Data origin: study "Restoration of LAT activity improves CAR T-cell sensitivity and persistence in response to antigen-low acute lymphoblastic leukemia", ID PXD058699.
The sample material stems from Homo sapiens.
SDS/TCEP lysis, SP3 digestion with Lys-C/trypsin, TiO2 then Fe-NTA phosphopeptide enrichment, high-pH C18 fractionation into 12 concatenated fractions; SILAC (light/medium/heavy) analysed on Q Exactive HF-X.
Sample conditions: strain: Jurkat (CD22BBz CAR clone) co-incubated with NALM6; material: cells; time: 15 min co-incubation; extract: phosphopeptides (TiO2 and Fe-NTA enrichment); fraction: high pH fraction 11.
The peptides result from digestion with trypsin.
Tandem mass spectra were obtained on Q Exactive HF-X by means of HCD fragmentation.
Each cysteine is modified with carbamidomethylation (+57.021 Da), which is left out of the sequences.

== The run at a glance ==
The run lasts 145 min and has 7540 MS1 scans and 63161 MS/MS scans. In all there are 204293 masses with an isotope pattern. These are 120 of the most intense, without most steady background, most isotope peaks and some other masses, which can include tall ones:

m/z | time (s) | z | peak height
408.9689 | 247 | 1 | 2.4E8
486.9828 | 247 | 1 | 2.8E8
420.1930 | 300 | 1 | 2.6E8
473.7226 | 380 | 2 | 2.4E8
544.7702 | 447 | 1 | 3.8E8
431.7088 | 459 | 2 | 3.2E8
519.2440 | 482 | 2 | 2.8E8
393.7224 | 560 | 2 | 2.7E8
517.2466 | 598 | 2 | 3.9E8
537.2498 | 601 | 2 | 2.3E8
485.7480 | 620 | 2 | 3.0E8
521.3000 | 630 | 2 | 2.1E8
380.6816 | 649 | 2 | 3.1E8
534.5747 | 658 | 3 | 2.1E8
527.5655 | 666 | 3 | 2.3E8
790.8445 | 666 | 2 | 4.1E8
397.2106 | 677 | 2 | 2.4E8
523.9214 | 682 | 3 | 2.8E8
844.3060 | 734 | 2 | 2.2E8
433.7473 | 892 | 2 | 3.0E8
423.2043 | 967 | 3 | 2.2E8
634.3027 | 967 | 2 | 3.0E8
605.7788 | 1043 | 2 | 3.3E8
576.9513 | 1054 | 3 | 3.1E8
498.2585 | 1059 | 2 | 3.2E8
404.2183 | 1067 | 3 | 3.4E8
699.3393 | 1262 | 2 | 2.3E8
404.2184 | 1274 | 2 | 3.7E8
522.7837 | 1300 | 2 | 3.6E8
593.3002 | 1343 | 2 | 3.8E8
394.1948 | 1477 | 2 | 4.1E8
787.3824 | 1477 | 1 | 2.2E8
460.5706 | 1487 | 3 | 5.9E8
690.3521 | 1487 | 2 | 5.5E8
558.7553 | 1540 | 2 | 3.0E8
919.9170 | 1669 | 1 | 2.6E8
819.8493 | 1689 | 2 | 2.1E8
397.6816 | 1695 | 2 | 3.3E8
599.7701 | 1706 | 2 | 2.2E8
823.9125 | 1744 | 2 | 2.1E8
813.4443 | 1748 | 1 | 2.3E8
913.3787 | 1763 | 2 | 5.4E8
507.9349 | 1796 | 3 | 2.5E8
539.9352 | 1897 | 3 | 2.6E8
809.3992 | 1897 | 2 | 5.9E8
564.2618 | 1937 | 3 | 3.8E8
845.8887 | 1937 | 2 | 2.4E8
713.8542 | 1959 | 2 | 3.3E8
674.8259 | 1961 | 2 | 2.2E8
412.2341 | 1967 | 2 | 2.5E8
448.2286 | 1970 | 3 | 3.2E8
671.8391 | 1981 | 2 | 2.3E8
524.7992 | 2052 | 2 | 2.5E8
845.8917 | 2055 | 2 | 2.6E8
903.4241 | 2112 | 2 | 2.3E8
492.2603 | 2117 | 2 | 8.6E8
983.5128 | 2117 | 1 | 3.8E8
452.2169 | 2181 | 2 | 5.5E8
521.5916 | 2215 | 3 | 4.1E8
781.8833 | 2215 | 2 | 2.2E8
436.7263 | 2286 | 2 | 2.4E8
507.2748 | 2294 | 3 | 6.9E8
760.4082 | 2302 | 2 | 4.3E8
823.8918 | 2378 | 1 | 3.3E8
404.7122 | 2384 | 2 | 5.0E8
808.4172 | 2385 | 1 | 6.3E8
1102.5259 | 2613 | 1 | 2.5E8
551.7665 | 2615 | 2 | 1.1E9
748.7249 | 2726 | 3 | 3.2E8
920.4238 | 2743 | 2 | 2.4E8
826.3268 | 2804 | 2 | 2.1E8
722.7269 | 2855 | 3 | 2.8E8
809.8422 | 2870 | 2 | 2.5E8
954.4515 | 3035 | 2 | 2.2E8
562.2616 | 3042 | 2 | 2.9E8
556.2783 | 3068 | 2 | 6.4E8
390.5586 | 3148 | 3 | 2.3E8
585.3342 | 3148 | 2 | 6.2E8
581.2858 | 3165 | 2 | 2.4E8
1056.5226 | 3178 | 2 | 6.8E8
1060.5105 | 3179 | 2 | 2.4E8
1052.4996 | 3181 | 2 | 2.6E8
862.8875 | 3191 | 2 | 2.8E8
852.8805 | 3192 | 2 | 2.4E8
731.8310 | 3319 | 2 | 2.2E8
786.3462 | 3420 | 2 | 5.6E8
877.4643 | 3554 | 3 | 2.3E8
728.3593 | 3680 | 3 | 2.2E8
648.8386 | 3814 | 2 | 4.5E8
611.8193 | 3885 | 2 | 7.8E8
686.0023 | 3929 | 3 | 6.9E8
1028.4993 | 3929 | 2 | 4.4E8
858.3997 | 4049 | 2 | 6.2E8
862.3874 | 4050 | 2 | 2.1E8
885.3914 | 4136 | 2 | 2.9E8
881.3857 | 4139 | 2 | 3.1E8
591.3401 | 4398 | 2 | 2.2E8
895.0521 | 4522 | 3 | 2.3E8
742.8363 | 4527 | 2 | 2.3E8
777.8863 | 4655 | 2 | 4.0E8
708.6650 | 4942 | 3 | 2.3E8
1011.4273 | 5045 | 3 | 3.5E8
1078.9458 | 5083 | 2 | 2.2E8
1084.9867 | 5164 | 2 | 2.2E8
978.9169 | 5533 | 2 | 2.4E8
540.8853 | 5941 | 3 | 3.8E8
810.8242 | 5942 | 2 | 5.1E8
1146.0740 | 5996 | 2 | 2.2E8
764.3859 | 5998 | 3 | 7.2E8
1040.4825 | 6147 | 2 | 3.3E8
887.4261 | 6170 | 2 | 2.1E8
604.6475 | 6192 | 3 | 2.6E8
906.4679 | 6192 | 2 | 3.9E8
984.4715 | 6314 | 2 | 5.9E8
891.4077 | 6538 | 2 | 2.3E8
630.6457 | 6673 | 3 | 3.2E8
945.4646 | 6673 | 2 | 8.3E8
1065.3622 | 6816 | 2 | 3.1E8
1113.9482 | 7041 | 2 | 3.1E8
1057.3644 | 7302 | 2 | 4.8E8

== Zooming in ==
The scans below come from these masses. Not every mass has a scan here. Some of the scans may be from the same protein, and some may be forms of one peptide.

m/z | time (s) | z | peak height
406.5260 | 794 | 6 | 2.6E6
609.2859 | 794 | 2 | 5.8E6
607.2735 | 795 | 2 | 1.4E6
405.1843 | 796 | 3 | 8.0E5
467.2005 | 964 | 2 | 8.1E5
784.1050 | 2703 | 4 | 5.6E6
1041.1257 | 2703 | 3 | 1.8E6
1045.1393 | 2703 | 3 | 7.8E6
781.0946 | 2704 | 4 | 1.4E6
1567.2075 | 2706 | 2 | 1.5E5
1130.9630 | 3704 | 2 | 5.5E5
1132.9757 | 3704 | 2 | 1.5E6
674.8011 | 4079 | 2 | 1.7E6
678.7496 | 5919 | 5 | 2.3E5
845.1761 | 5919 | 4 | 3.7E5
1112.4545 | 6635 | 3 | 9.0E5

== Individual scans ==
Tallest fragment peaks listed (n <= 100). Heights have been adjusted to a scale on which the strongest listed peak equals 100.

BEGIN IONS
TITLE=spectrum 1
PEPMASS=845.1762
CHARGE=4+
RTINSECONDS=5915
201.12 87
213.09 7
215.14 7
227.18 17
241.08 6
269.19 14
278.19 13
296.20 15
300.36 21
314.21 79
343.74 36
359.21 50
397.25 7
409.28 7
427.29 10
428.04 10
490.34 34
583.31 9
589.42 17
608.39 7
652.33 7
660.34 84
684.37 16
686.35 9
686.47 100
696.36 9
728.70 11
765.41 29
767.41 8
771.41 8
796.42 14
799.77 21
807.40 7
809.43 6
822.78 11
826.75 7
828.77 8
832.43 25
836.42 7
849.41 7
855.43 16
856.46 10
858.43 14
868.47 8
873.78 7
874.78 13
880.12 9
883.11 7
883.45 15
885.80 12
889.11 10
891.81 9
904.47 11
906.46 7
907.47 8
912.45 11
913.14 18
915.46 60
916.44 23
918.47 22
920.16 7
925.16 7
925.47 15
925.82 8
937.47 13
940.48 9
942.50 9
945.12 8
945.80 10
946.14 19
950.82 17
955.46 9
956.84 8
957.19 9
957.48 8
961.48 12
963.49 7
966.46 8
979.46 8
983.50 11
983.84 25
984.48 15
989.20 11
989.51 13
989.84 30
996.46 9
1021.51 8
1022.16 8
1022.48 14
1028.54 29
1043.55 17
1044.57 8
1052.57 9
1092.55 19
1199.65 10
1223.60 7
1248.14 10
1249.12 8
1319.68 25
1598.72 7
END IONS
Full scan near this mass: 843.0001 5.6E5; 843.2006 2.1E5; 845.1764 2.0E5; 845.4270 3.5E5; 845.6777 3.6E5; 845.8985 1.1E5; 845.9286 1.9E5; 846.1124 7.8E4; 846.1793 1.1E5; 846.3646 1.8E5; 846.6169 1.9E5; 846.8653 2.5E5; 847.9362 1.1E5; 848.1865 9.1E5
Best candidate: SLILTSTS(ph)PTLPRPHS(ph)PLPGHLGSSPLDSPR (confidence 0.60); alternatively SLILTS(ph)TSPTLPRPHS(ph)PLPGHLGSSPLDSPR (confidence 0.15); alternatively SLILTST(ph)SPTLPRPHS(ph)PLPGHLGSSPLDSPR (confidence 0.05)
Source protein: Microtubule-associated serine/threonine-protein kinase 1 (MAST1, Q9Y2H9), if the peptide is right
Peaks accounted for under the best match: 359.21 [y3+ +SPR]; 684.37 [y6+ +PLD]; 771.41 [y7+ +S]; 858.43 [y8+ +S]; 915.46 [y9+ +G]; 1028.54 [y10+ +L]; 583.31 [y11++ +H]; 1319.68 [y13+ +PG]; 660.34 [y13++]; 765.41 [y15++ +PL]; 1092.55 [y20++]; 728.70 [y20+++]; 1248.14 [y23++ +PTL]; 832.43 [y23+++]; 984.48 [y27+++]; 1022.16 [y28+++ +L]; 201.12 [b2+ +SL]; 314.21 [b3+ +I]; 427.29 [b4+ +L]; 1043.55 [y20-H3PO4++]; 296.20 [b3-H2O+]; 409.28 [b4-H2O+]; 916.44 [b16-NH3++]; 1223.60 [b22-NH3++]; 215.14 [int(LT)]; 227.18 [int(LI)]

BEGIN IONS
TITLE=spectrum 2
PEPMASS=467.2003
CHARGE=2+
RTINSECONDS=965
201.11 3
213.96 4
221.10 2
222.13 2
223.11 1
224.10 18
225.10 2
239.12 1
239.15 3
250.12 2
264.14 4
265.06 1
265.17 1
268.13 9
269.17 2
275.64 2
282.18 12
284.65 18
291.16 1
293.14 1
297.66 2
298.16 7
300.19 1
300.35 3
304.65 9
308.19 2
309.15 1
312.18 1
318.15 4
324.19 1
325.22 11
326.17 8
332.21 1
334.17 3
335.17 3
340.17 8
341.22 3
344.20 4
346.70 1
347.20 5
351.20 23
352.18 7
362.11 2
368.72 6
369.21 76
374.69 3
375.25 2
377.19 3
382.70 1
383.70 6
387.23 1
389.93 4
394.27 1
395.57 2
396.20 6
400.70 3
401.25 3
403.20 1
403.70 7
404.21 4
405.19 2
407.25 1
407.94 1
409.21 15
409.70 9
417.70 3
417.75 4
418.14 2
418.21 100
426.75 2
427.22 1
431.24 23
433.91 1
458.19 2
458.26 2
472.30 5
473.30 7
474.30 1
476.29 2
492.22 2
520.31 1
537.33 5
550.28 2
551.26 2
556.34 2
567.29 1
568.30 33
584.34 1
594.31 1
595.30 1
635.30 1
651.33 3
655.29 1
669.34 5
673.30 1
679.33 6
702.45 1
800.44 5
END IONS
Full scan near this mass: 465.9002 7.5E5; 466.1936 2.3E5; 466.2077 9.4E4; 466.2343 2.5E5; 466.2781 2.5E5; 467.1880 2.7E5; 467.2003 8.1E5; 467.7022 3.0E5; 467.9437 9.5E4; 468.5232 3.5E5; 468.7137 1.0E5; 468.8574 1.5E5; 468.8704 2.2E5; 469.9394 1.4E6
Best candidate: S(ph)PTHSYR(+6) (confidence 0.99)
Source protein: Microtubule-associated serine/threonine-protein kinase 1 (MAST1, Q9Y2H9)
Peaks accounted for: 344.20 [y2+ +YR(+6)]; 431.24 [y3+ +S]; 568.30 [y4+ +H]; 284.65 [y4++]; 669.34 [y5+ +T]; 335.17 [y5++]; 383.70 [y6++ +P]; 265.06 [b2+ +S(ph)P]; 550.28 [y4-H2O+]; 551.26 [y4-NH3+]; 275.64 [y4-H2O++]; 651.33 [y5-H2O+]; 326.17 [y5-H2O++]; 374.69 [y6-H2O++]; 268.13 [b3-H3PO4+]; 405.19 [b4-H3PO4+]; 492.22 [b5-H3PO4+]; 655.29 [b6-H3PO4+]; 418.21 [p-H3PO4++]; 458.19 [p-H2O++]

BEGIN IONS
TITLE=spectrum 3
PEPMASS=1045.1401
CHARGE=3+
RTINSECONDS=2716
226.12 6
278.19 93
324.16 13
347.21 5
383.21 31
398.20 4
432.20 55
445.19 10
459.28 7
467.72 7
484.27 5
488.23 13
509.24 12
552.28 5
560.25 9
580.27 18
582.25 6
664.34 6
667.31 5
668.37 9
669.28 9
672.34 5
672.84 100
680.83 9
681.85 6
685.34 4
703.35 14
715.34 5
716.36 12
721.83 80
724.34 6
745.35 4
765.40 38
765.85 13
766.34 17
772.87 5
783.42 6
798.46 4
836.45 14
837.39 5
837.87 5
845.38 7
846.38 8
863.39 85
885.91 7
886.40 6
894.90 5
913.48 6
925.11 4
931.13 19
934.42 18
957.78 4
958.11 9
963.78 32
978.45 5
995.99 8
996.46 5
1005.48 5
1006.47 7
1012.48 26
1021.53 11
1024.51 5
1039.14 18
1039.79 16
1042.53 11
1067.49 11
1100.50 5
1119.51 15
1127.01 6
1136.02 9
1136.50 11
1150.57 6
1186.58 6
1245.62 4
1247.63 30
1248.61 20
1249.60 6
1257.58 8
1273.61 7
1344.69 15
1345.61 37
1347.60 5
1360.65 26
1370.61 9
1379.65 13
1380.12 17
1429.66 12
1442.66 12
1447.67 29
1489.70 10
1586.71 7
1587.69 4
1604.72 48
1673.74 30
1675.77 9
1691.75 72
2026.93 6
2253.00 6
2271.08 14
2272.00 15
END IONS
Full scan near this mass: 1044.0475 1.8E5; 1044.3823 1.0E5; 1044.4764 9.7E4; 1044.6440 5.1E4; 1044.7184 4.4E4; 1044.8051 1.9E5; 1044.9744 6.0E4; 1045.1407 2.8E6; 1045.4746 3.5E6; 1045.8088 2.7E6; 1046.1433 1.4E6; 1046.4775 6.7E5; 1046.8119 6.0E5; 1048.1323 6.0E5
Best candidate: EDPQAR(+6)PLEGSSSEDSPPEGQAPPSHS(ph)PR(+6) (confidence 0.99)
Source protein: General transcription factor 3C polypeptide 1 (GTF3C1, Q12789)
Peaks accounted for: 278.19 [y2+ +PR(+6)]; 445.19 [y3+ +S(ph)]; 582.25 [y4+ +H]; 669.28 [y5+ +S]; 766.34 [y6+ +P]; 863.39 [y7+ +P]; 432.20 [y7++]; 934.42 [y8+ +A]; 467.72 [y8++]; 1119.51 [y10+ +GQ]; 560.25 [y10++]; 1345.61 [y12+ +PE]; 1442.66 [y13+ +P]; 721.83 [y13++]; 963.78 [y27+++]; 703.35 [b6+]; 913.48 [b8+ +PL]; 1042.53 [b9+ +E]; 1186.58 [b11+ +GS]; 1273.61 [b12+ +S]; 1360.65 [b13+ +S]; 680.83 [b13++]; 1489.70 [b14+ +E]; 745.35 [b14++]; 1604.72 [b15+ +D]; 1691.75 [b16+ +S]; 846.38 [b16++]; 894.90 [b17++ +P]; 1100.50 [b21++]; 1136.02 [b22++ +A]; 347.21 [y3-H3PO4+]; 484.27 [y4-H3PO4+]; 668.37 [y6-H3PO4+]; 845.38 [y7-H2O+]; 383.21 [y7-H3PO4++]; 836.45 [y8-H3PO4+]; 1021.53 [y10-H3PO4+]; 1150.57 [y11-H3PO4+]; 1247.63 [y12-H3PO4+]; 1344.69 [y13-H3PO4+]; 672.84 [y13-H3PO4++]; 716.36 [y14-H3PO4++]; 1675.77 [y16-H3PO4+]; 685.34 [b6-H2O+]; 1024.51 [b9-H2O+]; 1586.71 [b15-H2O+]; 1587.69 [b15-NH3+]; 1673.74 [b16-H2O+]; 837.87 [b16-NH3++]; 885.91 [b17-H2O++]; 886.40 [b17-NH3++]; 2253.00 [b22-H2O+]; 1127.01 [b22-H2O++]; 1245.62 [a12+]; 1012.48 [p-H3PO4+++]; 1039.14 [p-H2O+++]; 226.12 [int(PQ)]; 324.16 [int(PPE)]; 459.28 [int(PQAR(+6))]; 509.24 [int(PPEGQ)]; 580.27 [int(PPEGQA)]

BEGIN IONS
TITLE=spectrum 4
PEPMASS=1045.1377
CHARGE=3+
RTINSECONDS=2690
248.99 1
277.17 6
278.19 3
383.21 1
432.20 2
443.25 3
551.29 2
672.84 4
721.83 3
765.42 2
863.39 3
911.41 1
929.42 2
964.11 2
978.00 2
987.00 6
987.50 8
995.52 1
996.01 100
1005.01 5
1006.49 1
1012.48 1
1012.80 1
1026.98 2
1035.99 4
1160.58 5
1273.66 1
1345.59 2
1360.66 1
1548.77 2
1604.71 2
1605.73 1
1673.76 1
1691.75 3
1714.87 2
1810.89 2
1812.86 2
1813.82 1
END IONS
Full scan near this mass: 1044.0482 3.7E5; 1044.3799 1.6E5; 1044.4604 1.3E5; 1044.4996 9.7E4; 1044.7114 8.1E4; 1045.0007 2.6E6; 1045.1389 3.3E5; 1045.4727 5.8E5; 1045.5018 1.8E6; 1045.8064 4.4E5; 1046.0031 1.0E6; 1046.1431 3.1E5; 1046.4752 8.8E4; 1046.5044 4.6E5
Best candidate: EDPQAR(+6)PLEGSSSEDSPPEGQAPPSHS(ph)PR(+6) (confidence 0.45); alternatively EDPQAR(+6)PLEGSSSEDSPPEGQAPPS(ph)HSPR(+6) (confidence 0.10)
Source protein: General transcription factor 3C polypeptide 1 (GTF3C1, Q12789), if the peptide is right
Peaks accounted for under the best match: 278.19 [y2+ +PR(+6)]; 863.39 [y7+]; 432.20 [y7++]; 1345.59 [y12+]; 721.83 [y13++ +P]; 1360.66 [b13+]; 1604.71 [b15+ +ED]; 1691.75 [b16+ +S]; 765.42 [y7-H3PO4+]; 383.21 [y7-H3PO4++]; 672.84 [y13-H3PO4++]; 1673.76 [b16-H2O+]; 1012.48 [p-H3PO4+++]

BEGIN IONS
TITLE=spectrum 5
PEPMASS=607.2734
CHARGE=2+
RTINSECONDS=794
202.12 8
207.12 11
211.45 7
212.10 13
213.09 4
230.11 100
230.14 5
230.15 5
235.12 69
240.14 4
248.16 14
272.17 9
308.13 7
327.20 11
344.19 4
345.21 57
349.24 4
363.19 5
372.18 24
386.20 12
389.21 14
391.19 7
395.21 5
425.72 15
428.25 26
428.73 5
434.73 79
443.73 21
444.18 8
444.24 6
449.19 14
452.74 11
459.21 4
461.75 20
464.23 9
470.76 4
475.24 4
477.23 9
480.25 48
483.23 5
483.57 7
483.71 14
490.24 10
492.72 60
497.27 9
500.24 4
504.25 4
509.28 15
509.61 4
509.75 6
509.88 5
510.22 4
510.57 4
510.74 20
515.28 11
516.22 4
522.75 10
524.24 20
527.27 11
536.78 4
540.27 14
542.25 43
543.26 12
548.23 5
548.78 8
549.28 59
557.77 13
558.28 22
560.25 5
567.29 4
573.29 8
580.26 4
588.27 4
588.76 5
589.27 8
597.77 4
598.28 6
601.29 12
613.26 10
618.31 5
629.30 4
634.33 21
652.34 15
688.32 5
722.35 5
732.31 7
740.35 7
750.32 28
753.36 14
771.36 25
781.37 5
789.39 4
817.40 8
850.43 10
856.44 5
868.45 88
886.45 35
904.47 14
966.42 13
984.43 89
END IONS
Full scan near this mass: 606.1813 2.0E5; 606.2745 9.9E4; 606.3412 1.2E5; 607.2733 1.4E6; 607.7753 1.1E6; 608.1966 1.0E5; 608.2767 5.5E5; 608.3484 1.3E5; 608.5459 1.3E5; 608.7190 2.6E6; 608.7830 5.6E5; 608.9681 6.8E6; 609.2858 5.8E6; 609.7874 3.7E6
Best candidate: TQPHHST(ph)PTK (confidence 0.95)
Source protein: General transcription factor 3C polypeptide 1 (GTF3C1, Q12789)
Peaks accounted for: 248.16 [y2+ +TK]; 345.21 [y3+ +P]; 613.26 [y5+ +ST(ph)]; 750.32 [y6+ +H]; 984.43 [y8+ +PH]; 492.72 [y8++]; 230.11 [b2+ +TQ]; 464.23 [b4+ +PH]; 601.29 [b5+ +H]; 688.32 [b6+ +S]; 230.15 [y2-H2O+]; 327.20 [y3-H2O+]; 428.25 [y4-H3PO4+]; 515.28 [y5-H3PO4+]; 652.34 [y6-H3PO4+]; 732.31 [y6-H2O+]; 395.21 [y7-H3PO4++]; 886.45 [y8-H3PO4+]; 966.42 [y8-H2O+]; 443.73 [y8-H3PO4++]; 483.71 [y8-H2O++]; 548.23 [y9-NH3++]; 212.10 [b2-H2O+]; 213.09 [b2-NH3+]; 771.36 [b7-H3PO4+]; 202.12 [a2+]; 573.29 [a5+]; 558.28 [p-H3PO4++]; 207.12 [int(PH-CO)]; 235.12 [int(PH)]; 372.18 [int(PHH)]; 459.21 [int(PHHS)]; 500.24 [int(QPHH)]

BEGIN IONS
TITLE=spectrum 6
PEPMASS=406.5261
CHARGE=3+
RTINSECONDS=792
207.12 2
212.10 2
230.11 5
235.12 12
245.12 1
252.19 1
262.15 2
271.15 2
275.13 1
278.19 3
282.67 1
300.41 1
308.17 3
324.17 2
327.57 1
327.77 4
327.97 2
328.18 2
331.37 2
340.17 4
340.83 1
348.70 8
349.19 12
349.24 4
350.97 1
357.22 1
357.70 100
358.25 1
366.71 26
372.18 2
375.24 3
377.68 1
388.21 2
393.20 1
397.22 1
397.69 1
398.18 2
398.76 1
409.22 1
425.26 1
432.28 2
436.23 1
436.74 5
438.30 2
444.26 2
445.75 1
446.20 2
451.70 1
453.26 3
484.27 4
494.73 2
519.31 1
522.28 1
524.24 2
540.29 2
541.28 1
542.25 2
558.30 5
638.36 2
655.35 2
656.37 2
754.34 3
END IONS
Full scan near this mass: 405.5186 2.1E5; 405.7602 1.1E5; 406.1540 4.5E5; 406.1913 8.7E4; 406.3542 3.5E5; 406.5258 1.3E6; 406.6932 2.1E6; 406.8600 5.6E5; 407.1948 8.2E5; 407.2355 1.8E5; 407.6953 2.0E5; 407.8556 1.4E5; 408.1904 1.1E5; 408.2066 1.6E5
Relative to scan 5, the neutral mass is about 4.02 Da heavier. Recurring here: that scan's b2+. Moved by the same mass, divided by the ion's charge: scan 5's y2+ to 252.19, y3+ to 349.24, y6+ to 754.34, y8++ to 494.73.
Best candidate: TQPHHST(ph)PTK(+4) (confidence 0.70); alternatively TQPHHS(ph)TPTK(+4) (confidence 0.15)
Source protein: General transcription factor 3C polypeptide 1 (GTF3C1, Q12789)
Peaks accounted for under the best match: 252.19 [y2+ +TK(+4)]; 349.24 [y3+ +P]; 754.34 [y6+ +HST(ph)]; 377.68 [y6++]; 494.73 [y8++ +PH]; 230.11 [b2+ +TQ]; 432.28 [y4-H3PO4+]; 519.31 [y5-H3PO4+]; 656.37 [y6-H3PO4+]; 397.22 [y7-H3PO4++]; 445.75 [y8-H3PO4++]; 212.10 [b2-H2O+]

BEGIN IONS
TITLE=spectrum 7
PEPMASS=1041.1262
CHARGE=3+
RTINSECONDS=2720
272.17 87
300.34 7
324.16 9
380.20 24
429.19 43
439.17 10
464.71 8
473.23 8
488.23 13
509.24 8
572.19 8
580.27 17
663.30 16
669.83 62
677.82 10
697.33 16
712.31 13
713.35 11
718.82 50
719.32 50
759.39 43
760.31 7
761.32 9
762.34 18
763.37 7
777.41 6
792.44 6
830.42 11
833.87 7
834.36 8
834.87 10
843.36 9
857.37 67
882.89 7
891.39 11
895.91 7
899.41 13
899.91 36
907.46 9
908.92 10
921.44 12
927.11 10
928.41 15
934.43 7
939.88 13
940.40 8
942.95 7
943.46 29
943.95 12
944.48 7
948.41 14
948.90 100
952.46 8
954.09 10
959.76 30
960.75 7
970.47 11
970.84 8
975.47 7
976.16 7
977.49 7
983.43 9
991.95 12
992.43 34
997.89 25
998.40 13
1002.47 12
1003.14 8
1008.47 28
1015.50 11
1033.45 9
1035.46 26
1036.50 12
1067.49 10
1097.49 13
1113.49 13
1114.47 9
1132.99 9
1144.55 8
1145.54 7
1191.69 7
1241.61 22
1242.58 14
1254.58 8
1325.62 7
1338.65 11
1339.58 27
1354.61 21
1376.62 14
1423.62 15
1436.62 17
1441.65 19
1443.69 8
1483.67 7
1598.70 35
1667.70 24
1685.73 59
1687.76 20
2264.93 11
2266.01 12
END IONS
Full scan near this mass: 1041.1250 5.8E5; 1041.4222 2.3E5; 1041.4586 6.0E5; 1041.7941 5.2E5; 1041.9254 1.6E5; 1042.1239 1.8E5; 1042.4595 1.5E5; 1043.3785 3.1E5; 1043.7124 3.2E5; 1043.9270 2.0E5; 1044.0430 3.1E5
Best candidate: EDPQARPLEGSSSEDSPPEGQAPPSHS(ph)PR (confidence 0.98)
Source protein: General transcription factor 3C polypeptide 1 (GTF3C1, Q12789)
Peaks accounted for: 272.17 [y2+ +PR]; 439.17 [y3+ +S(ph)]; 760.31 [y6+ +PSH]; 857.37 [y7+ +P]; 429.19 [y7++]; 928.41 [y8+ +A]; 464.71 [y8++]; 1113.49 [y10+ +GQ]; 1339.58 [y12+ +PE]; 1436.62 [y13+ +P]; 718.82 [y13++]; 762.34 [y14++ +S]; 959.76 [y27+++]; 697.33 [b6+]; 907.46 [b8+ +PL]; 1036.50 [b9+ +E]; 1354.61 [b13+]; 677.82 [b13++]; 1483.67 [b14+ +E]; 1598.70 [b15+ +D]; 1685.73 [b16+ +S]; 843.36 [b16++]; 1033.45 [b20++]; 1097.49 [b21++ +Q]; 1132.99 [b22++ +A]; 759.39 [y7-H3PO4+]; 380.20 [y7-H3PO4++]; 830.42 [y8-H3PO4+]; 1015.50 [y10-H3PO4+]; 1144.55 [y11-H3PO4+]; 1241.61 [y12-H3PO4+]; 1338.65 [y13-H3PO4+]; 669.83 [y13-H3PO4++]; 713.35 [y14-H3PO4++]; 1667.70 [b16-H2O+]; 834.36 [b16-H2O++]; 882.89 [b17-H2O++]; 1376.62 [b27-H3PO4++]; 1008.47 [p-H3PO4+++]; 1035.46 [p-NH3+++]; 324.16 [int(PPE)]; 509.24 [int(PPEGQ)]; 580.27 [int(PPEGQA)]; 719.32 [y13++ 13C]; 834.87 [b16-H2O++ 13C]

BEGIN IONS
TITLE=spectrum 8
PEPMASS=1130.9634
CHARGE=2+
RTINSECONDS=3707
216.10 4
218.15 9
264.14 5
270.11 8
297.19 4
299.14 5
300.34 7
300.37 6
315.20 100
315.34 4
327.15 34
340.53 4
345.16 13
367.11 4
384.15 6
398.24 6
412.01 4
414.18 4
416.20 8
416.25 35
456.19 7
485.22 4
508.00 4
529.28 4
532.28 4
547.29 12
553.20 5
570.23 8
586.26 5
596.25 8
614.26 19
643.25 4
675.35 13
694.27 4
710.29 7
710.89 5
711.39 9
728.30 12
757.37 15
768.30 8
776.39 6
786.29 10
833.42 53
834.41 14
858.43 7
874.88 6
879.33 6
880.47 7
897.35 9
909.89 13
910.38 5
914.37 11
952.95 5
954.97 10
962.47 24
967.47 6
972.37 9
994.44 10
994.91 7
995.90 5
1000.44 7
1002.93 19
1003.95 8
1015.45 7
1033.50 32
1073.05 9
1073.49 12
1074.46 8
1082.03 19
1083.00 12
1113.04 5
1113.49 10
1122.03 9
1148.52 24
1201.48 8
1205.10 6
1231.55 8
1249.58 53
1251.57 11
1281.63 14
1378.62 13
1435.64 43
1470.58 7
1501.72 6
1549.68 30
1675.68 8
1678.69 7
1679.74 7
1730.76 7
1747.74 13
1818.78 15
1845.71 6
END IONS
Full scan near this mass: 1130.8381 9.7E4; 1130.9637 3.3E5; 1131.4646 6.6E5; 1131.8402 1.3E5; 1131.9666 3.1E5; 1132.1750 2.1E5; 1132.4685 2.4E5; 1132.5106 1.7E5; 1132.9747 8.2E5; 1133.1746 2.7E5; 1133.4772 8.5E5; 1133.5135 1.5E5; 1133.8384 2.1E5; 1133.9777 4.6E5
Best candidate: ASWAS(ph)ENGETDAEGTQMTPAK (confidence 0.99)
Source protein: General transcription factor 3C polypeptide 1 (GTF3C1, Q12789)
Peaks accounted for: 218.15 [y2+ +AK]; 315.20 [y3+ +P]; 416.25 [y4+ +T]; 547.29 [y5+ +M]; 675.35 [y6+ +Q]; 776.39 [y7+ +T]; 833.42 [y8+ +G]; 962.47 [y9+ +E]; 1033.50 [y10+ +A]; 1148.52 [y11+ +D]; 1249.58 [y12+ +T]; 1378.62 [y13+ +E]; 1435.64 [y14+ +G]; 1549.68 [y15+ +N]; 1845.71 [y17+ +S(ph)E]; 345.16 [b3+ +ASW]; 416.20 [b4+ +A]; 297.19 [y3-H2O+]; 398.24 [y4-H2O+]; 529.28 [y5-H2O+]; 1231.55 [y12-H2O+]; 1747.74 [y17-H3PO4+]; 1818.78 [y18-H3PO4+]; 909.89 [y18-H3PO4++]; 1002.93 [y19-H3PO4++]; 327.15 [b3-H2O+]; 485.22 [b5-H3PO4+]; 614.26 [b6-H3PO4+]; 728.30 [b7-H3PO4+]; 914.37 [b9-H3PO4+]; 1201.48 [b12-H3PO4+]

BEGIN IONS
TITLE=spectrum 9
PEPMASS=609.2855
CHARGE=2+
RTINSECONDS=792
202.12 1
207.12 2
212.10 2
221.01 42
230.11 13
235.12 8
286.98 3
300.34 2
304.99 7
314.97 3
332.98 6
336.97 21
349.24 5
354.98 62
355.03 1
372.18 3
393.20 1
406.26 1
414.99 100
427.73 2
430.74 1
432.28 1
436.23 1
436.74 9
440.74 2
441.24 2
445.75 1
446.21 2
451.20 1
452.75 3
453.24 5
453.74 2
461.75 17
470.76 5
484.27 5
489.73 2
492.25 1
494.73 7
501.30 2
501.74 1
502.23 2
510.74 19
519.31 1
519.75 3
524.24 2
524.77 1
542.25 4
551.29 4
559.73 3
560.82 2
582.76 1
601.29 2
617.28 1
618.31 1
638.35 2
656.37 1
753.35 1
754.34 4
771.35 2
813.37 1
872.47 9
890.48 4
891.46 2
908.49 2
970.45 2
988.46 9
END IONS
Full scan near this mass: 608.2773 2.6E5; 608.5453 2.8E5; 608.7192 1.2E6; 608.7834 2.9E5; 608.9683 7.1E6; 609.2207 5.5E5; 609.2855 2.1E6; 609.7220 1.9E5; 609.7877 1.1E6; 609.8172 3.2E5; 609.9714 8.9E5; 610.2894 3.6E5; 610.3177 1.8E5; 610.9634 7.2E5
Compared with scan 5, this peptide measures about 4.02 Da heavier. Recurring here: scan 5's b2+ and b5+. Moved by the same mass, divided by the ion's charge: scan 5's y3+ to 349.24, y5+ to 617.28, y6+ to 754.34, y8+ to 988.46, y8++ to 494.73.
Best candidate: TQPHHST(ph)PTK(+4) (confidence 0.55); alternatively TQPHHS(ph)TPTK(+4) (confidence 0.30)
Source protein: General transcription factor 3C polypeptide 1 (GTF3C1, Q12789)
Peaks accounted for under the best match: 349.24 [y3+ +PTK(+4)]; 617.28 [y5+ +ST(ph)]; 754.34 [y6+ +H]; 446.21 [y7++ +H]; 988.46 [y8+ +P]; 494.73 [y8++]; 230.11 [b2+ +TQ]; 601.29 [b5+ +PHH]; 432.28 [y4-H3PO4+]; 519.31 [y5-H3PO4+]; 656.37 [y6-H3PO4+]; 890.48 [y8-H3PO4+]; 970.45 [y8-H2O+]; 445.75 [y8-H3PO4++]; 212.10 [b2-H2O+]; 771.35 [b7-H3PO4+]; 202.12 [a2+]

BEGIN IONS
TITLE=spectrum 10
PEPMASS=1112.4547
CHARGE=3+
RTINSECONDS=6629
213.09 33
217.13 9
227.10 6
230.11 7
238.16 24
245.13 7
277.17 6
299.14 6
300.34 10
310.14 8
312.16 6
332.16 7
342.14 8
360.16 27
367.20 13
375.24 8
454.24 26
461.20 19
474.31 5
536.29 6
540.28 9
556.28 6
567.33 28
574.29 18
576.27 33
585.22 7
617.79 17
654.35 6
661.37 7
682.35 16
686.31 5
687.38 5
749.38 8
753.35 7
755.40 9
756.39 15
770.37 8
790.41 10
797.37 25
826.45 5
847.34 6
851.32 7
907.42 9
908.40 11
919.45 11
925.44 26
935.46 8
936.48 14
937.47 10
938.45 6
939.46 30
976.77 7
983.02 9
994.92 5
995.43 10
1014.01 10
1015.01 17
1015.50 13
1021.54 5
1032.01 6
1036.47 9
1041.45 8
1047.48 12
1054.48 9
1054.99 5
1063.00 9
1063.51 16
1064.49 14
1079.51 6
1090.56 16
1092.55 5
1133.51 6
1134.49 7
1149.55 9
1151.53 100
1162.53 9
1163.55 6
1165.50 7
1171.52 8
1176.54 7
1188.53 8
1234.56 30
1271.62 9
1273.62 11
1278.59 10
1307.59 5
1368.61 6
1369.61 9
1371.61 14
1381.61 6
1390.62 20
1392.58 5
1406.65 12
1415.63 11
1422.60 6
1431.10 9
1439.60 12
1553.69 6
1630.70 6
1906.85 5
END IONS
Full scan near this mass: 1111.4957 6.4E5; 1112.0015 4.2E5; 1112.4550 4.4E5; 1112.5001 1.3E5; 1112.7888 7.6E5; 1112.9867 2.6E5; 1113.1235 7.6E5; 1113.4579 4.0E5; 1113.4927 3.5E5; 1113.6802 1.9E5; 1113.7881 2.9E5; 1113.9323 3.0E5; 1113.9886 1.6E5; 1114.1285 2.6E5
Best candidate: DPFPDVVHLEEQDS(ph)GGSNT(ph)PEQDDLSEGR(+6) (confidence 0.50); alternatively DPFPDVVHLEEQDSGGS(ph)NT(ph)PEQDDLSEGR(+6) (confidence 0.40); alternatively DPFPDVVHLEEQDS(ph)GGS(ph)NTPEQDDLSEGR(+6) (confidence 0.05)
Source protein: Microtubule-associated serine/threonine-protein kinase 1 (MAST1, Q9Y2H9)
Peaks accounted for under the best match: 238.16 [y2+ +GR(+6)]; 367.20 [y3+ +E]; 454.24 [y4+ +S]; 567.33 [y5+ +L]; 682.35 [y6+ +D]; 797.37 [y7+ +D]; 925.44 [y8+ +Q]; 1054.48 [y9+ +E]; 1151.53 [y10+ +P]; 576.27 [y10++]; 213.09 [b2+ +DP]; 360.16 [b3+ +F]; 770.37 [b7+]; 907.42 [b8+ +H]; 1149.55 [b10+ +LE]; 1278.59 [b11+ +E]; 1406.65 [b12+ +Q]; 908.40 [y8-NH3+]; 1036.47 [y9-H2O+]; 1133.51 [y10-H2O+]; 1134.49 [y10-NH3+]; 1234.56 [y11-H3PO4+]; 617.79 [y11-H3PO4++]; 1439.60 [y26-H3PO4++]; 342.14 [b3-H2O+]; 1392.58 [b25-H3PO4++]; 332.16 [a3+]; 217.13 [int(PF-CO)]; 227.10 [int(PE)]; 245.13 [int(PF)]; 312.16 [int(PDV)]; 556.28 [int(PFPDV)]; 585.22 [int(PEQDD)]

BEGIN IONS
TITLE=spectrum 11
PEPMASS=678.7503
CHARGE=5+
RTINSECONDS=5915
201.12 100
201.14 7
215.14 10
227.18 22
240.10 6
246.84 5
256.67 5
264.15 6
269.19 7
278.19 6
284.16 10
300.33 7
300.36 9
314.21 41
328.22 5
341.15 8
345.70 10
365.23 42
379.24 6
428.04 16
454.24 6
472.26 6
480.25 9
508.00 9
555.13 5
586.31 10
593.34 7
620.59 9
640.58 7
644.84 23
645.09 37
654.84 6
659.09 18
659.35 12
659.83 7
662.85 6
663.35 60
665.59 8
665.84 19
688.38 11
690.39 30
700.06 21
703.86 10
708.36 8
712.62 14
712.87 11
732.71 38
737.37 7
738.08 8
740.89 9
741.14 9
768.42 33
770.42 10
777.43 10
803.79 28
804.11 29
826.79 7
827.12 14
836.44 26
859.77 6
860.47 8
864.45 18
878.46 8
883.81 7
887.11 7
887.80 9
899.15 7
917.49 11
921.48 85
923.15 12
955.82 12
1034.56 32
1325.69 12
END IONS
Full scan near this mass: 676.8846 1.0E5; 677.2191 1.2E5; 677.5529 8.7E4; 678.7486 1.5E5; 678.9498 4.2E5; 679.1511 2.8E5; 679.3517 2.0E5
Best candidate: SLILTSTS(ph)PTLPR(+6)PHS(ph)PLPGHLGSSPLDSPR(+6) (confidence 0.40); alternatively SLILTS(ph)TSPTLPR(+6)PHS(ph)PLPGHLGSSPLDSPR(+6) (confidence 0.10); alternatively SLILTS(ph)TS(ph)PTLPR(+6)PHSPLPGHLGSSPLDSPR(+6) (confidence 0.10); alternatively SLILTST(ph)SPTLPR(+6)PHS(ph)PLPGHLGSSPLDSPR(+6) (confidence 0.05)
Source protein: Microtubule-associated serine/threonine-protein kinase 1 (MAST1, Q9Y2H9), if the peptide is right
Peaks accounted for under the best match: 278.19 [y2+ +PR(+6)]; 365.23 [y3+ +S]; 480.25 [y4+ +D]; 593.34 [y5+ +L]; 690.39 [y6+ +P]; 345.70 [y6++]; 777.43 [y7+ +S]; 864.45 [y8+ +S]; 921.48 [y9+ +G]; 1034.56 [y10+ +L]; 586.31 [y11++ +H]; 1325.69 [y13+ +PG]; 663.35 [y13++]; 768.42 [y15++ +PL]; 732.71 [y20+++]; 836.44 [y23+++ +PTL]; 201.12 [b2+ +SL]; 314.21 [b3+ +I]; 654.84 [y13-NH3++]; 215.14 [int(LT)]; 227.18 [int(LI)]; 328.22 [int(ILT)]

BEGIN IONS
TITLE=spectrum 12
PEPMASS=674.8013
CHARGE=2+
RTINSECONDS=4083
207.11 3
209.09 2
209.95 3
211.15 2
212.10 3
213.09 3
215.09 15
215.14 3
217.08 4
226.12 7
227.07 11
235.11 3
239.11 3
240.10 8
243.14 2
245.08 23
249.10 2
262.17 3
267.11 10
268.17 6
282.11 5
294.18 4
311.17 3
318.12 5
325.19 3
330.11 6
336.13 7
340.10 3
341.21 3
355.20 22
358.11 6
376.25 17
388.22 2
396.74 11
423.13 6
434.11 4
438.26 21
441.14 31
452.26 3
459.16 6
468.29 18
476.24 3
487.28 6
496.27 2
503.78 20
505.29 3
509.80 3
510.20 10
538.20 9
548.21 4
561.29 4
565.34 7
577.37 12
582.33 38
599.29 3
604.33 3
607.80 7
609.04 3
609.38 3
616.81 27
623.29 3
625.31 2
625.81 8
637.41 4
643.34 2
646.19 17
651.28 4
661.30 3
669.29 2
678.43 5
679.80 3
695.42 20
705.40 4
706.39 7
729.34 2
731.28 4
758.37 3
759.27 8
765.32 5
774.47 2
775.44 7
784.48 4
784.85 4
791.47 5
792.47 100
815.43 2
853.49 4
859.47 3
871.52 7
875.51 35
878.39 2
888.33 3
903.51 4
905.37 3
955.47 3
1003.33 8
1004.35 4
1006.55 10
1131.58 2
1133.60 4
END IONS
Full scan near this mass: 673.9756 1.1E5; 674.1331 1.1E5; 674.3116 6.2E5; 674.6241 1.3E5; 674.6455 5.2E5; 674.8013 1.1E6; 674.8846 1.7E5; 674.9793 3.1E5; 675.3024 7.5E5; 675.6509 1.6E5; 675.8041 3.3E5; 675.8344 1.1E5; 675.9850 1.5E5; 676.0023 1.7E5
Best candidate: EDMT(ph)PLNLSSR(+6) (confidence 0.99)
Source protein: Protein Wiz (WIZ, O95785)
Peaks accounted for: 268.17 [y2+ +SR(+6)]; 355.20 [y3+ +S]; 468.29 [y4+ +L]; 582.33 [y5+ +N]; 695.42 [y6+ +L]; 792.47 [y7+ +P]; 396.74 [y7++]; 245.08 [b2+ +ED]; 775.44 [y7-NH3+]; 388.22 [y7-NH3++]; 875.51 [y8-H3PO4+]; 955.47 [y8-H2O+]; 438.26 [y8-H3PO4++]; 1006.55 [y9-H3PO4+]; 503.78 [y9-H3PO4++]; 561.29 [y10-H3PO4++]; 227.07 [b2-H2O+]; 358.11 [b3-H2O+]; 459.16 [b4-H3PO4+]; 669.29 [b6-H3PO4+]; 217.08 [a2+]; 625.81 [p-H3PO4++]; 211.15 [int(PL)]; 325.19 [int(PLN)]

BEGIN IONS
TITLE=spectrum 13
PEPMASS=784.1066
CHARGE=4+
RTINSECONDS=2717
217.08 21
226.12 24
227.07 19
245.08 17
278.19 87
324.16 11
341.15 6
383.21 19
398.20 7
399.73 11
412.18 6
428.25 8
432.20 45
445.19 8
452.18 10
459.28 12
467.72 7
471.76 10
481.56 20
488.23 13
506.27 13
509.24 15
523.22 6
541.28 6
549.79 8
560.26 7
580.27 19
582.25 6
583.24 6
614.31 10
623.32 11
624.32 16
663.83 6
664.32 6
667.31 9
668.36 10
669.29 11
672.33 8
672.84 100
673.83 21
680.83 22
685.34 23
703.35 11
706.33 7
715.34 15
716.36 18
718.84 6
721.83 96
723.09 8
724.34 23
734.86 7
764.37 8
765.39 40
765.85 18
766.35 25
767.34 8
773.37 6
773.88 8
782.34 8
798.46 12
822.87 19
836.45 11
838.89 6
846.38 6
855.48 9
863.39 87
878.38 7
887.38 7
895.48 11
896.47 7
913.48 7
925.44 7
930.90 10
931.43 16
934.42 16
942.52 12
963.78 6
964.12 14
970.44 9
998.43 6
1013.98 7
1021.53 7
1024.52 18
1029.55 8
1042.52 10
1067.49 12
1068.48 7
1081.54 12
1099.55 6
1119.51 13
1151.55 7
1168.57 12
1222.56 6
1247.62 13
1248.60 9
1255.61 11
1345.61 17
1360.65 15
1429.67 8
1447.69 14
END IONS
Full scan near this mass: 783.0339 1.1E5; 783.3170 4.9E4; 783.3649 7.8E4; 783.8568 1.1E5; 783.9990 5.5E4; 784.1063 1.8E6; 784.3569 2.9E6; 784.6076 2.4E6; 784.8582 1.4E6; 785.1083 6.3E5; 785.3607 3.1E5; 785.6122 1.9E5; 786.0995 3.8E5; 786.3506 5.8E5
The same neutral mass as scan 3, at another charge and at about the same time. The peaks in common include that scan's y7++, y8+, y8++, y10+, y10++, y12+, y13++ and y27+++.
Best candidate: EDPQAR(+6)PLEGSSSEDSPPEGQAPPSHS(ph)PR(+6) (confidence 0.98)
Source protein: General transcription factor 3C polypeptide 1 (GTF3C1, Q12789)
Peaks accounted for: 278.19 [y2+ +PR(+6)]; 445.19 [y3+ +S(ph)]; 582.25 [y4+ +H]; 669.29 [y5+ +S]; 863.39 [y7+ +PP]; 432.20 [y7++]; 934.42 [y8+ +A]; 467.72 [y8++]; 1119.51 [y10+ +GQ]; 560.26 [y10++]; 1345.61 [y12+ +PE]; 721.83 [y13++ +P]; 481.56 [y13+++]; 822.87 [y15++ +DS]; 887.38 [y16++ +E]; 930.90 [y17++ +S]; 931.43 [y26+++]; 963.78 [y27+++ +P]; 723.09 [y27++++]; 245.08 [b2+ +ED]; 703.35 [b6+]; 913.48 [b8+ +PL]; 1042.52 [b9+ +E]; 1099.55 [b10+ +G]; 1360.65 [b13+ +SSS]; 680.83 [b13++]; 846.38 [b16++ +EDS]; 668.36 [y6-H3PO4+]; 383.21 [y7-H3PO4++]; 836.45 [y8-H3PO4+]; 1021.53 [y10-H3PO4+]; 1247.62 [y12-H3PO4+]; 624.32 [y12-H3PO4++]; 672.84 [y13-H3PO4++]; 716.36 [y14-H3PO4++]; 773.88 [y15-H3PO4++]; 878.38 [y16-H2O++]; 227.07 [b2-H2O+]; 452.18 [b4-H2O+]; 685.34 [b6-H2O+]; 895.48 [b8-H2O+]; 1024.52 [b9-H2O+]; 1081.54 [b10-H2O+]; 541.28 [b10-H2O++]; 1168.57 [b11-H2O+]; 1255.61 [b12-H2O+]; 217.08 [a2+]; 226.12 [int(PQ)]; 324.16 [int(PPE)]; 341.15 [int(DPQ)]; 412.18 [int(DPQA)]; 459.28 [int(PQAR(+6))]; 509.24 [int(PPEGQ)]; 580.27 [int(PPEGQA)]; 964.12 [y27+++ 13C]

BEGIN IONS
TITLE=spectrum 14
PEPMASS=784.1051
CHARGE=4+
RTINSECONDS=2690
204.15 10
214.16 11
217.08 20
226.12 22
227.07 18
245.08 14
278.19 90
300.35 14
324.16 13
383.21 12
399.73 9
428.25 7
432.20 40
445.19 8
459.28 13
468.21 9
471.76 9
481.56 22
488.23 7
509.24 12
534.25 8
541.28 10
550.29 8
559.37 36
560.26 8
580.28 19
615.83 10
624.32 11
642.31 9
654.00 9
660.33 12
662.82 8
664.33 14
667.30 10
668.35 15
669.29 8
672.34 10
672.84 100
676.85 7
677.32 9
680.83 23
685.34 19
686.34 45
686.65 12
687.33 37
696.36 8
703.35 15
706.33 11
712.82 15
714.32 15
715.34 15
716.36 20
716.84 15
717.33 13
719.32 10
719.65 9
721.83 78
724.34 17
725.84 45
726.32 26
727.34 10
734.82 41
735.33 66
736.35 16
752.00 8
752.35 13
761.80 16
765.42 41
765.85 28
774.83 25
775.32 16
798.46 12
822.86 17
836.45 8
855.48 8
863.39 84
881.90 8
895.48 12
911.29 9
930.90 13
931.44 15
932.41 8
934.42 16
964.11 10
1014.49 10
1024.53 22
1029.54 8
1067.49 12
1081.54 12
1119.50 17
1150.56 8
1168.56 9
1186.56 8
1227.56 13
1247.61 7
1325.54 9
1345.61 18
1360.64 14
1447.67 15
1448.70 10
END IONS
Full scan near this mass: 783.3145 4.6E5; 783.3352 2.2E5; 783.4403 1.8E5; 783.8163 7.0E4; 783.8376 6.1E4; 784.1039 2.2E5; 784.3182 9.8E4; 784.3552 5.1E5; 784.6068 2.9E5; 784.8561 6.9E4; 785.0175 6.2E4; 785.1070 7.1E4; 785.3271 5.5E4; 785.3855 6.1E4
Same precursor as scan 13 and at about the same time. Recurring here: that scan's y10+, y10++, y12+, y13++, y13+++, y15++, y17++ and y26+++.
Best candidate: EDPQAR(+6)PLEGSSSEDSPPEGQAPPSHS(ph)PR(+6) (confidence 0.95)
Source protein: General transcription factor 3C polypeptide 1 (GTF3C1, Q12789)
Peaks accounted for: 278.19 [y2+ +PR(+6)]; 445.19 [y3+ +S(ph)]; 669.29 [y5+ +SH]; 863.39 [y7+ +PP]; 432.20 [y7++]; 934.42 [y8+ +A]; 1119.50 [y10+ +GQ]; 560.26 [y10++]; 1345.61 [y12+ +PE]; 721.83 [y13++ +P]; 481.56 [y13+++]; 822.86 [y15++ +DS]; 930.90 [y17++ +SE]; 931.44 [y26+++]; 245.08 [b2+ +ED]; 703.35 [b6+]; 1186.56 [b11+]; 1360.64 [b13+ +SS]; 680.83 [b13++]; 668.35 [y6-H3PO4+]; 765.42 [y7-H3PO4+]; 383.21 [y7-H3PO4++]; 836.45 [y8-H3PO4+]; 1150.56 [y11-H3PO4+]; 1247.61 [y12-H3PO4+]; 624.32 [y12-H3PO4++]; 672.84 [y13-H3PO4++]; 712.82 [y13-H2O++]; 716.36 [y14-H3PO4++]; 881.90 [y17-H3PO4++]; 227.07 [b2-H2O+]; 685.34 [b6-H2O+]; 895.48 [b8-H2O+]; 1024.53 [b9-H2O+]; 1081.54 [b10-H2O+]; 541.28 [b10-H2O++]; 1168.56 [b11-H2O+]; 736.35 [b14-H2O++]; 217.08 [a2+]; 226.12 [int(PQ)]; 324.16 [int(PPE)]; 459.28 [int(PQAR(+6))]; 509.24 [int(PPEGQ)]; 580.28 [int(PPEGQA)]

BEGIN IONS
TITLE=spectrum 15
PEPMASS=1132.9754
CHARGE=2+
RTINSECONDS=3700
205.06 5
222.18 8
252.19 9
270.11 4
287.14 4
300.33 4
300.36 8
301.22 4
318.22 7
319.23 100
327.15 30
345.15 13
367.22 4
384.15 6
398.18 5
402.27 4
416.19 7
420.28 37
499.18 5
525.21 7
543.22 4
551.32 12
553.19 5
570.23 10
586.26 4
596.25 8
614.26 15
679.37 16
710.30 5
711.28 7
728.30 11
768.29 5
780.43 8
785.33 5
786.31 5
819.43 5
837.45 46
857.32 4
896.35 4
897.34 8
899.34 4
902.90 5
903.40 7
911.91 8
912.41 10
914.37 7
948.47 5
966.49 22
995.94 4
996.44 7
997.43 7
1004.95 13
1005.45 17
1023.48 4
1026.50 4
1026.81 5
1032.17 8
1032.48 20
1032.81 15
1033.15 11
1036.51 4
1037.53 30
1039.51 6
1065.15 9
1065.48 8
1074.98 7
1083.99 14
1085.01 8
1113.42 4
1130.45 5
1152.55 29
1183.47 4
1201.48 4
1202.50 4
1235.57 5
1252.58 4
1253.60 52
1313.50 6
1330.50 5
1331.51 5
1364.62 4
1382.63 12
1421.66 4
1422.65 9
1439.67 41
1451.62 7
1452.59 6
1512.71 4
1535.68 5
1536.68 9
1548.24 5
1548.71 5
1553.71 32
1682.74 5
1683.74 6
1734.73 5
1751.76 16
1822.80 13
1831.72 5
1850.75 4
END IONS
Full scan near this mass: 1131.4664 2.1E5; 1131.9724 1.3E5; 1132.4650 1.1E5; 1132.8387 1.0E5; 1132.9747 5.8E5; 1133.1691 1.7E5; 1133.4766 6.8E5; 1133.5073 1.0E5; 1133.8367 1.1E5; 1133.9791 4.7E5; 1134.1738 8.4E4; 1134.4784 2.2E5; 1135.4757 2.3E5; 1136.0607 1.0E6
Compared with scan 8, the neutral mass is about 4.02 Da heavier. Shared peaks include scan 8's b3+ and b4+. Shifted by that mass: that scan's y2+ to 222.18, y3+ to 319.23, y4+ to 420.28, y5+ to 551.32, y6+ to 679.37.
Best candidate: ASWAS(ph)ENGETDAEGTQMTPAK(+4) (confidence 0.99)
Source protein: General transcription factor 3C polypeptide 1 (GTF3C1, Q12789)
Peaks accounted for: 222.18 [y2+ +AK(+4)]; 319.23 [y3+ +P]; 420.28 [y4+ +T]; 551.32 [y5+ +M]; 679.37 [y6+ +Q]; 780.43 [y7+ +T]; 837.45 [y8+ +G]; 966.49 [y9+ +E]; 1037.53 [y10+ +A]; 1152.55 [y11+ +D]; 1253.60 [y12+ +T]; 1439.67 [y14+ +GE]; 1553.71 [y15+ +N]; 1682.74 [y16+ +E]; 345.15 [b3+ +ASW]; 416.19 [b4+ +A]; 301.22 [y3-H2O+]; 402.27 [y4-H2O+]; 819.43 [y8-H2O+]; 1364.62 [y13-H2O+]; 1421.66 [y14-H2O+]; 1422.65 [y14-NH3+]; 1535.68 [y15-H2O+]; 1536.68 [y15-NH3+]; 1822.80 [y18-H3PO4+]; 911.91 [y18-H3PO4++]; 1004.95 [y19-H3PO4++]; 327.15 [b3-H2O+]; 398.18 [b4-H2O+]; 614.26 [b6-H3PO4+]; 728.30 [b7-H3PO4+]; 914.37 [b9-H3PO4+]; 1201.48 [b12-H3PO4+]; 287.14 [int(GTQ)]; 912.41 [y18-H3PO4++ 13C]; 1005.45 [y19-H3PO4++ 13C]; 1683.74 [y16+ 13C]

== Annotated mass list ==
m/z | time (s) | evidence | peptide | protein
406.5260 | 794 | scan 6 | TQPHHST(ph)PTK(+4) (site uncertain) | GTF3C1
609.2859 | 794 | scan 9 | TQPHHST(ph)PTK(+4) (site uncertain) | GTF3C1
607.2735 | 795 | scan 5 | TQPHHST(ph)PTK | GTF3C1
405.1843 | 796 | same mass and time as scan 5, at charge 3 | TQPHHST(ph)PTK | GTF3C1
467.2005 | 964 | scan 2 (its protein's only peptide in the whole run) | S(ph)PTHSYR(+6) | MAST1 (rests on one peptide)
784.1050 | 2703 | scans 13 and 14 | EDPQAR(+6)PLEGSSSEDSPPEGQAPPSHS(ph)PR(+6) | GTF3C1
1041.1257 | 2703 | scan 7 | EDPQARPLEGSSSEDSPPEGQAPPSHS(ph)PR | GTF3C1
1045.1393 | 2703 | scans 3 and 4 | EDPQAR(+6)PLEGSSSEDSPPEGQAPPSHS(ph)PR(+6) | GTF3C1
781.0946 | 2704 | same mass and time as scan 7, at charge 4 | EDPQARPLEGSSSEDSPPEGQAPPSHS(ph)PR | GTF3C1
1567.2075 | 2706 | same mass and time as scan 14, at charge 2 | EDPQAR(+6)PLEGSSSEDSPPEGQAPPSHS(ph)PR(+6) | GTF3C1
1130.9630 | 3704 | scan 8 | ASWAS(ph)ENGETDAEGTQMTPAK | GTF3C1
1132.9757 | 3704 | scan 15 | ASWAS(ph)ENGETDAEGTQMTPAK(+4) | GTF3C1
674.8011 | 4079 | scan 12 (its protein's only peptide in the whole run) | EDMT(ph)PLNLSSR(+6) | WIZ (rests on one peptide)
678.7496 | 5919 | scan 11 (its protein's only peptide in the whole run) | SLILTSTS(ph)PTLPR(+6)PHS(ph)PLPGHLGSSPLDSPR(+6) (only a guess) | MAST1, if the peptide is right (rests on one peptide)
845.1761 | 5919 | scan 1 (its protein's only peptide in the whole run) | SLILTSTS(ph)PTLPRPHS(ph)PLPGHLGSSPLDSPR (uncertain) | MAST1, if the peptide is right (rests on one peptide)
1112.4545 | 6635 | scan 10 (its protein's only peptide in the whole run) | DPFPDVVHLEEQDS(ph)GGSNT(ph)PEQDDLSEGR(+6) (site uncertain) | MAST1 (rests on one peptide)

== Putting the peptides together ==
- Scans 2 and 10: 2 peptides of Microtubule-associated serine/threonine-protein kinase 1 (MAST1, Q9Y2H9). These scans cover residues 333-361 and 1136-1142 of its 1570 residues. Scans 1 and 11 may belong here too.
- Scans 3, 5, 6, 7, 8, 9, 13, 14 and 15: 3 peptides of General transcription factor 3C polypeptide 1 (GTF3C1, Q12789). These scans cover residues 508-517, 1830-1858 and 1864-1884 of its 2109 residues. Scan 4 may belong here too.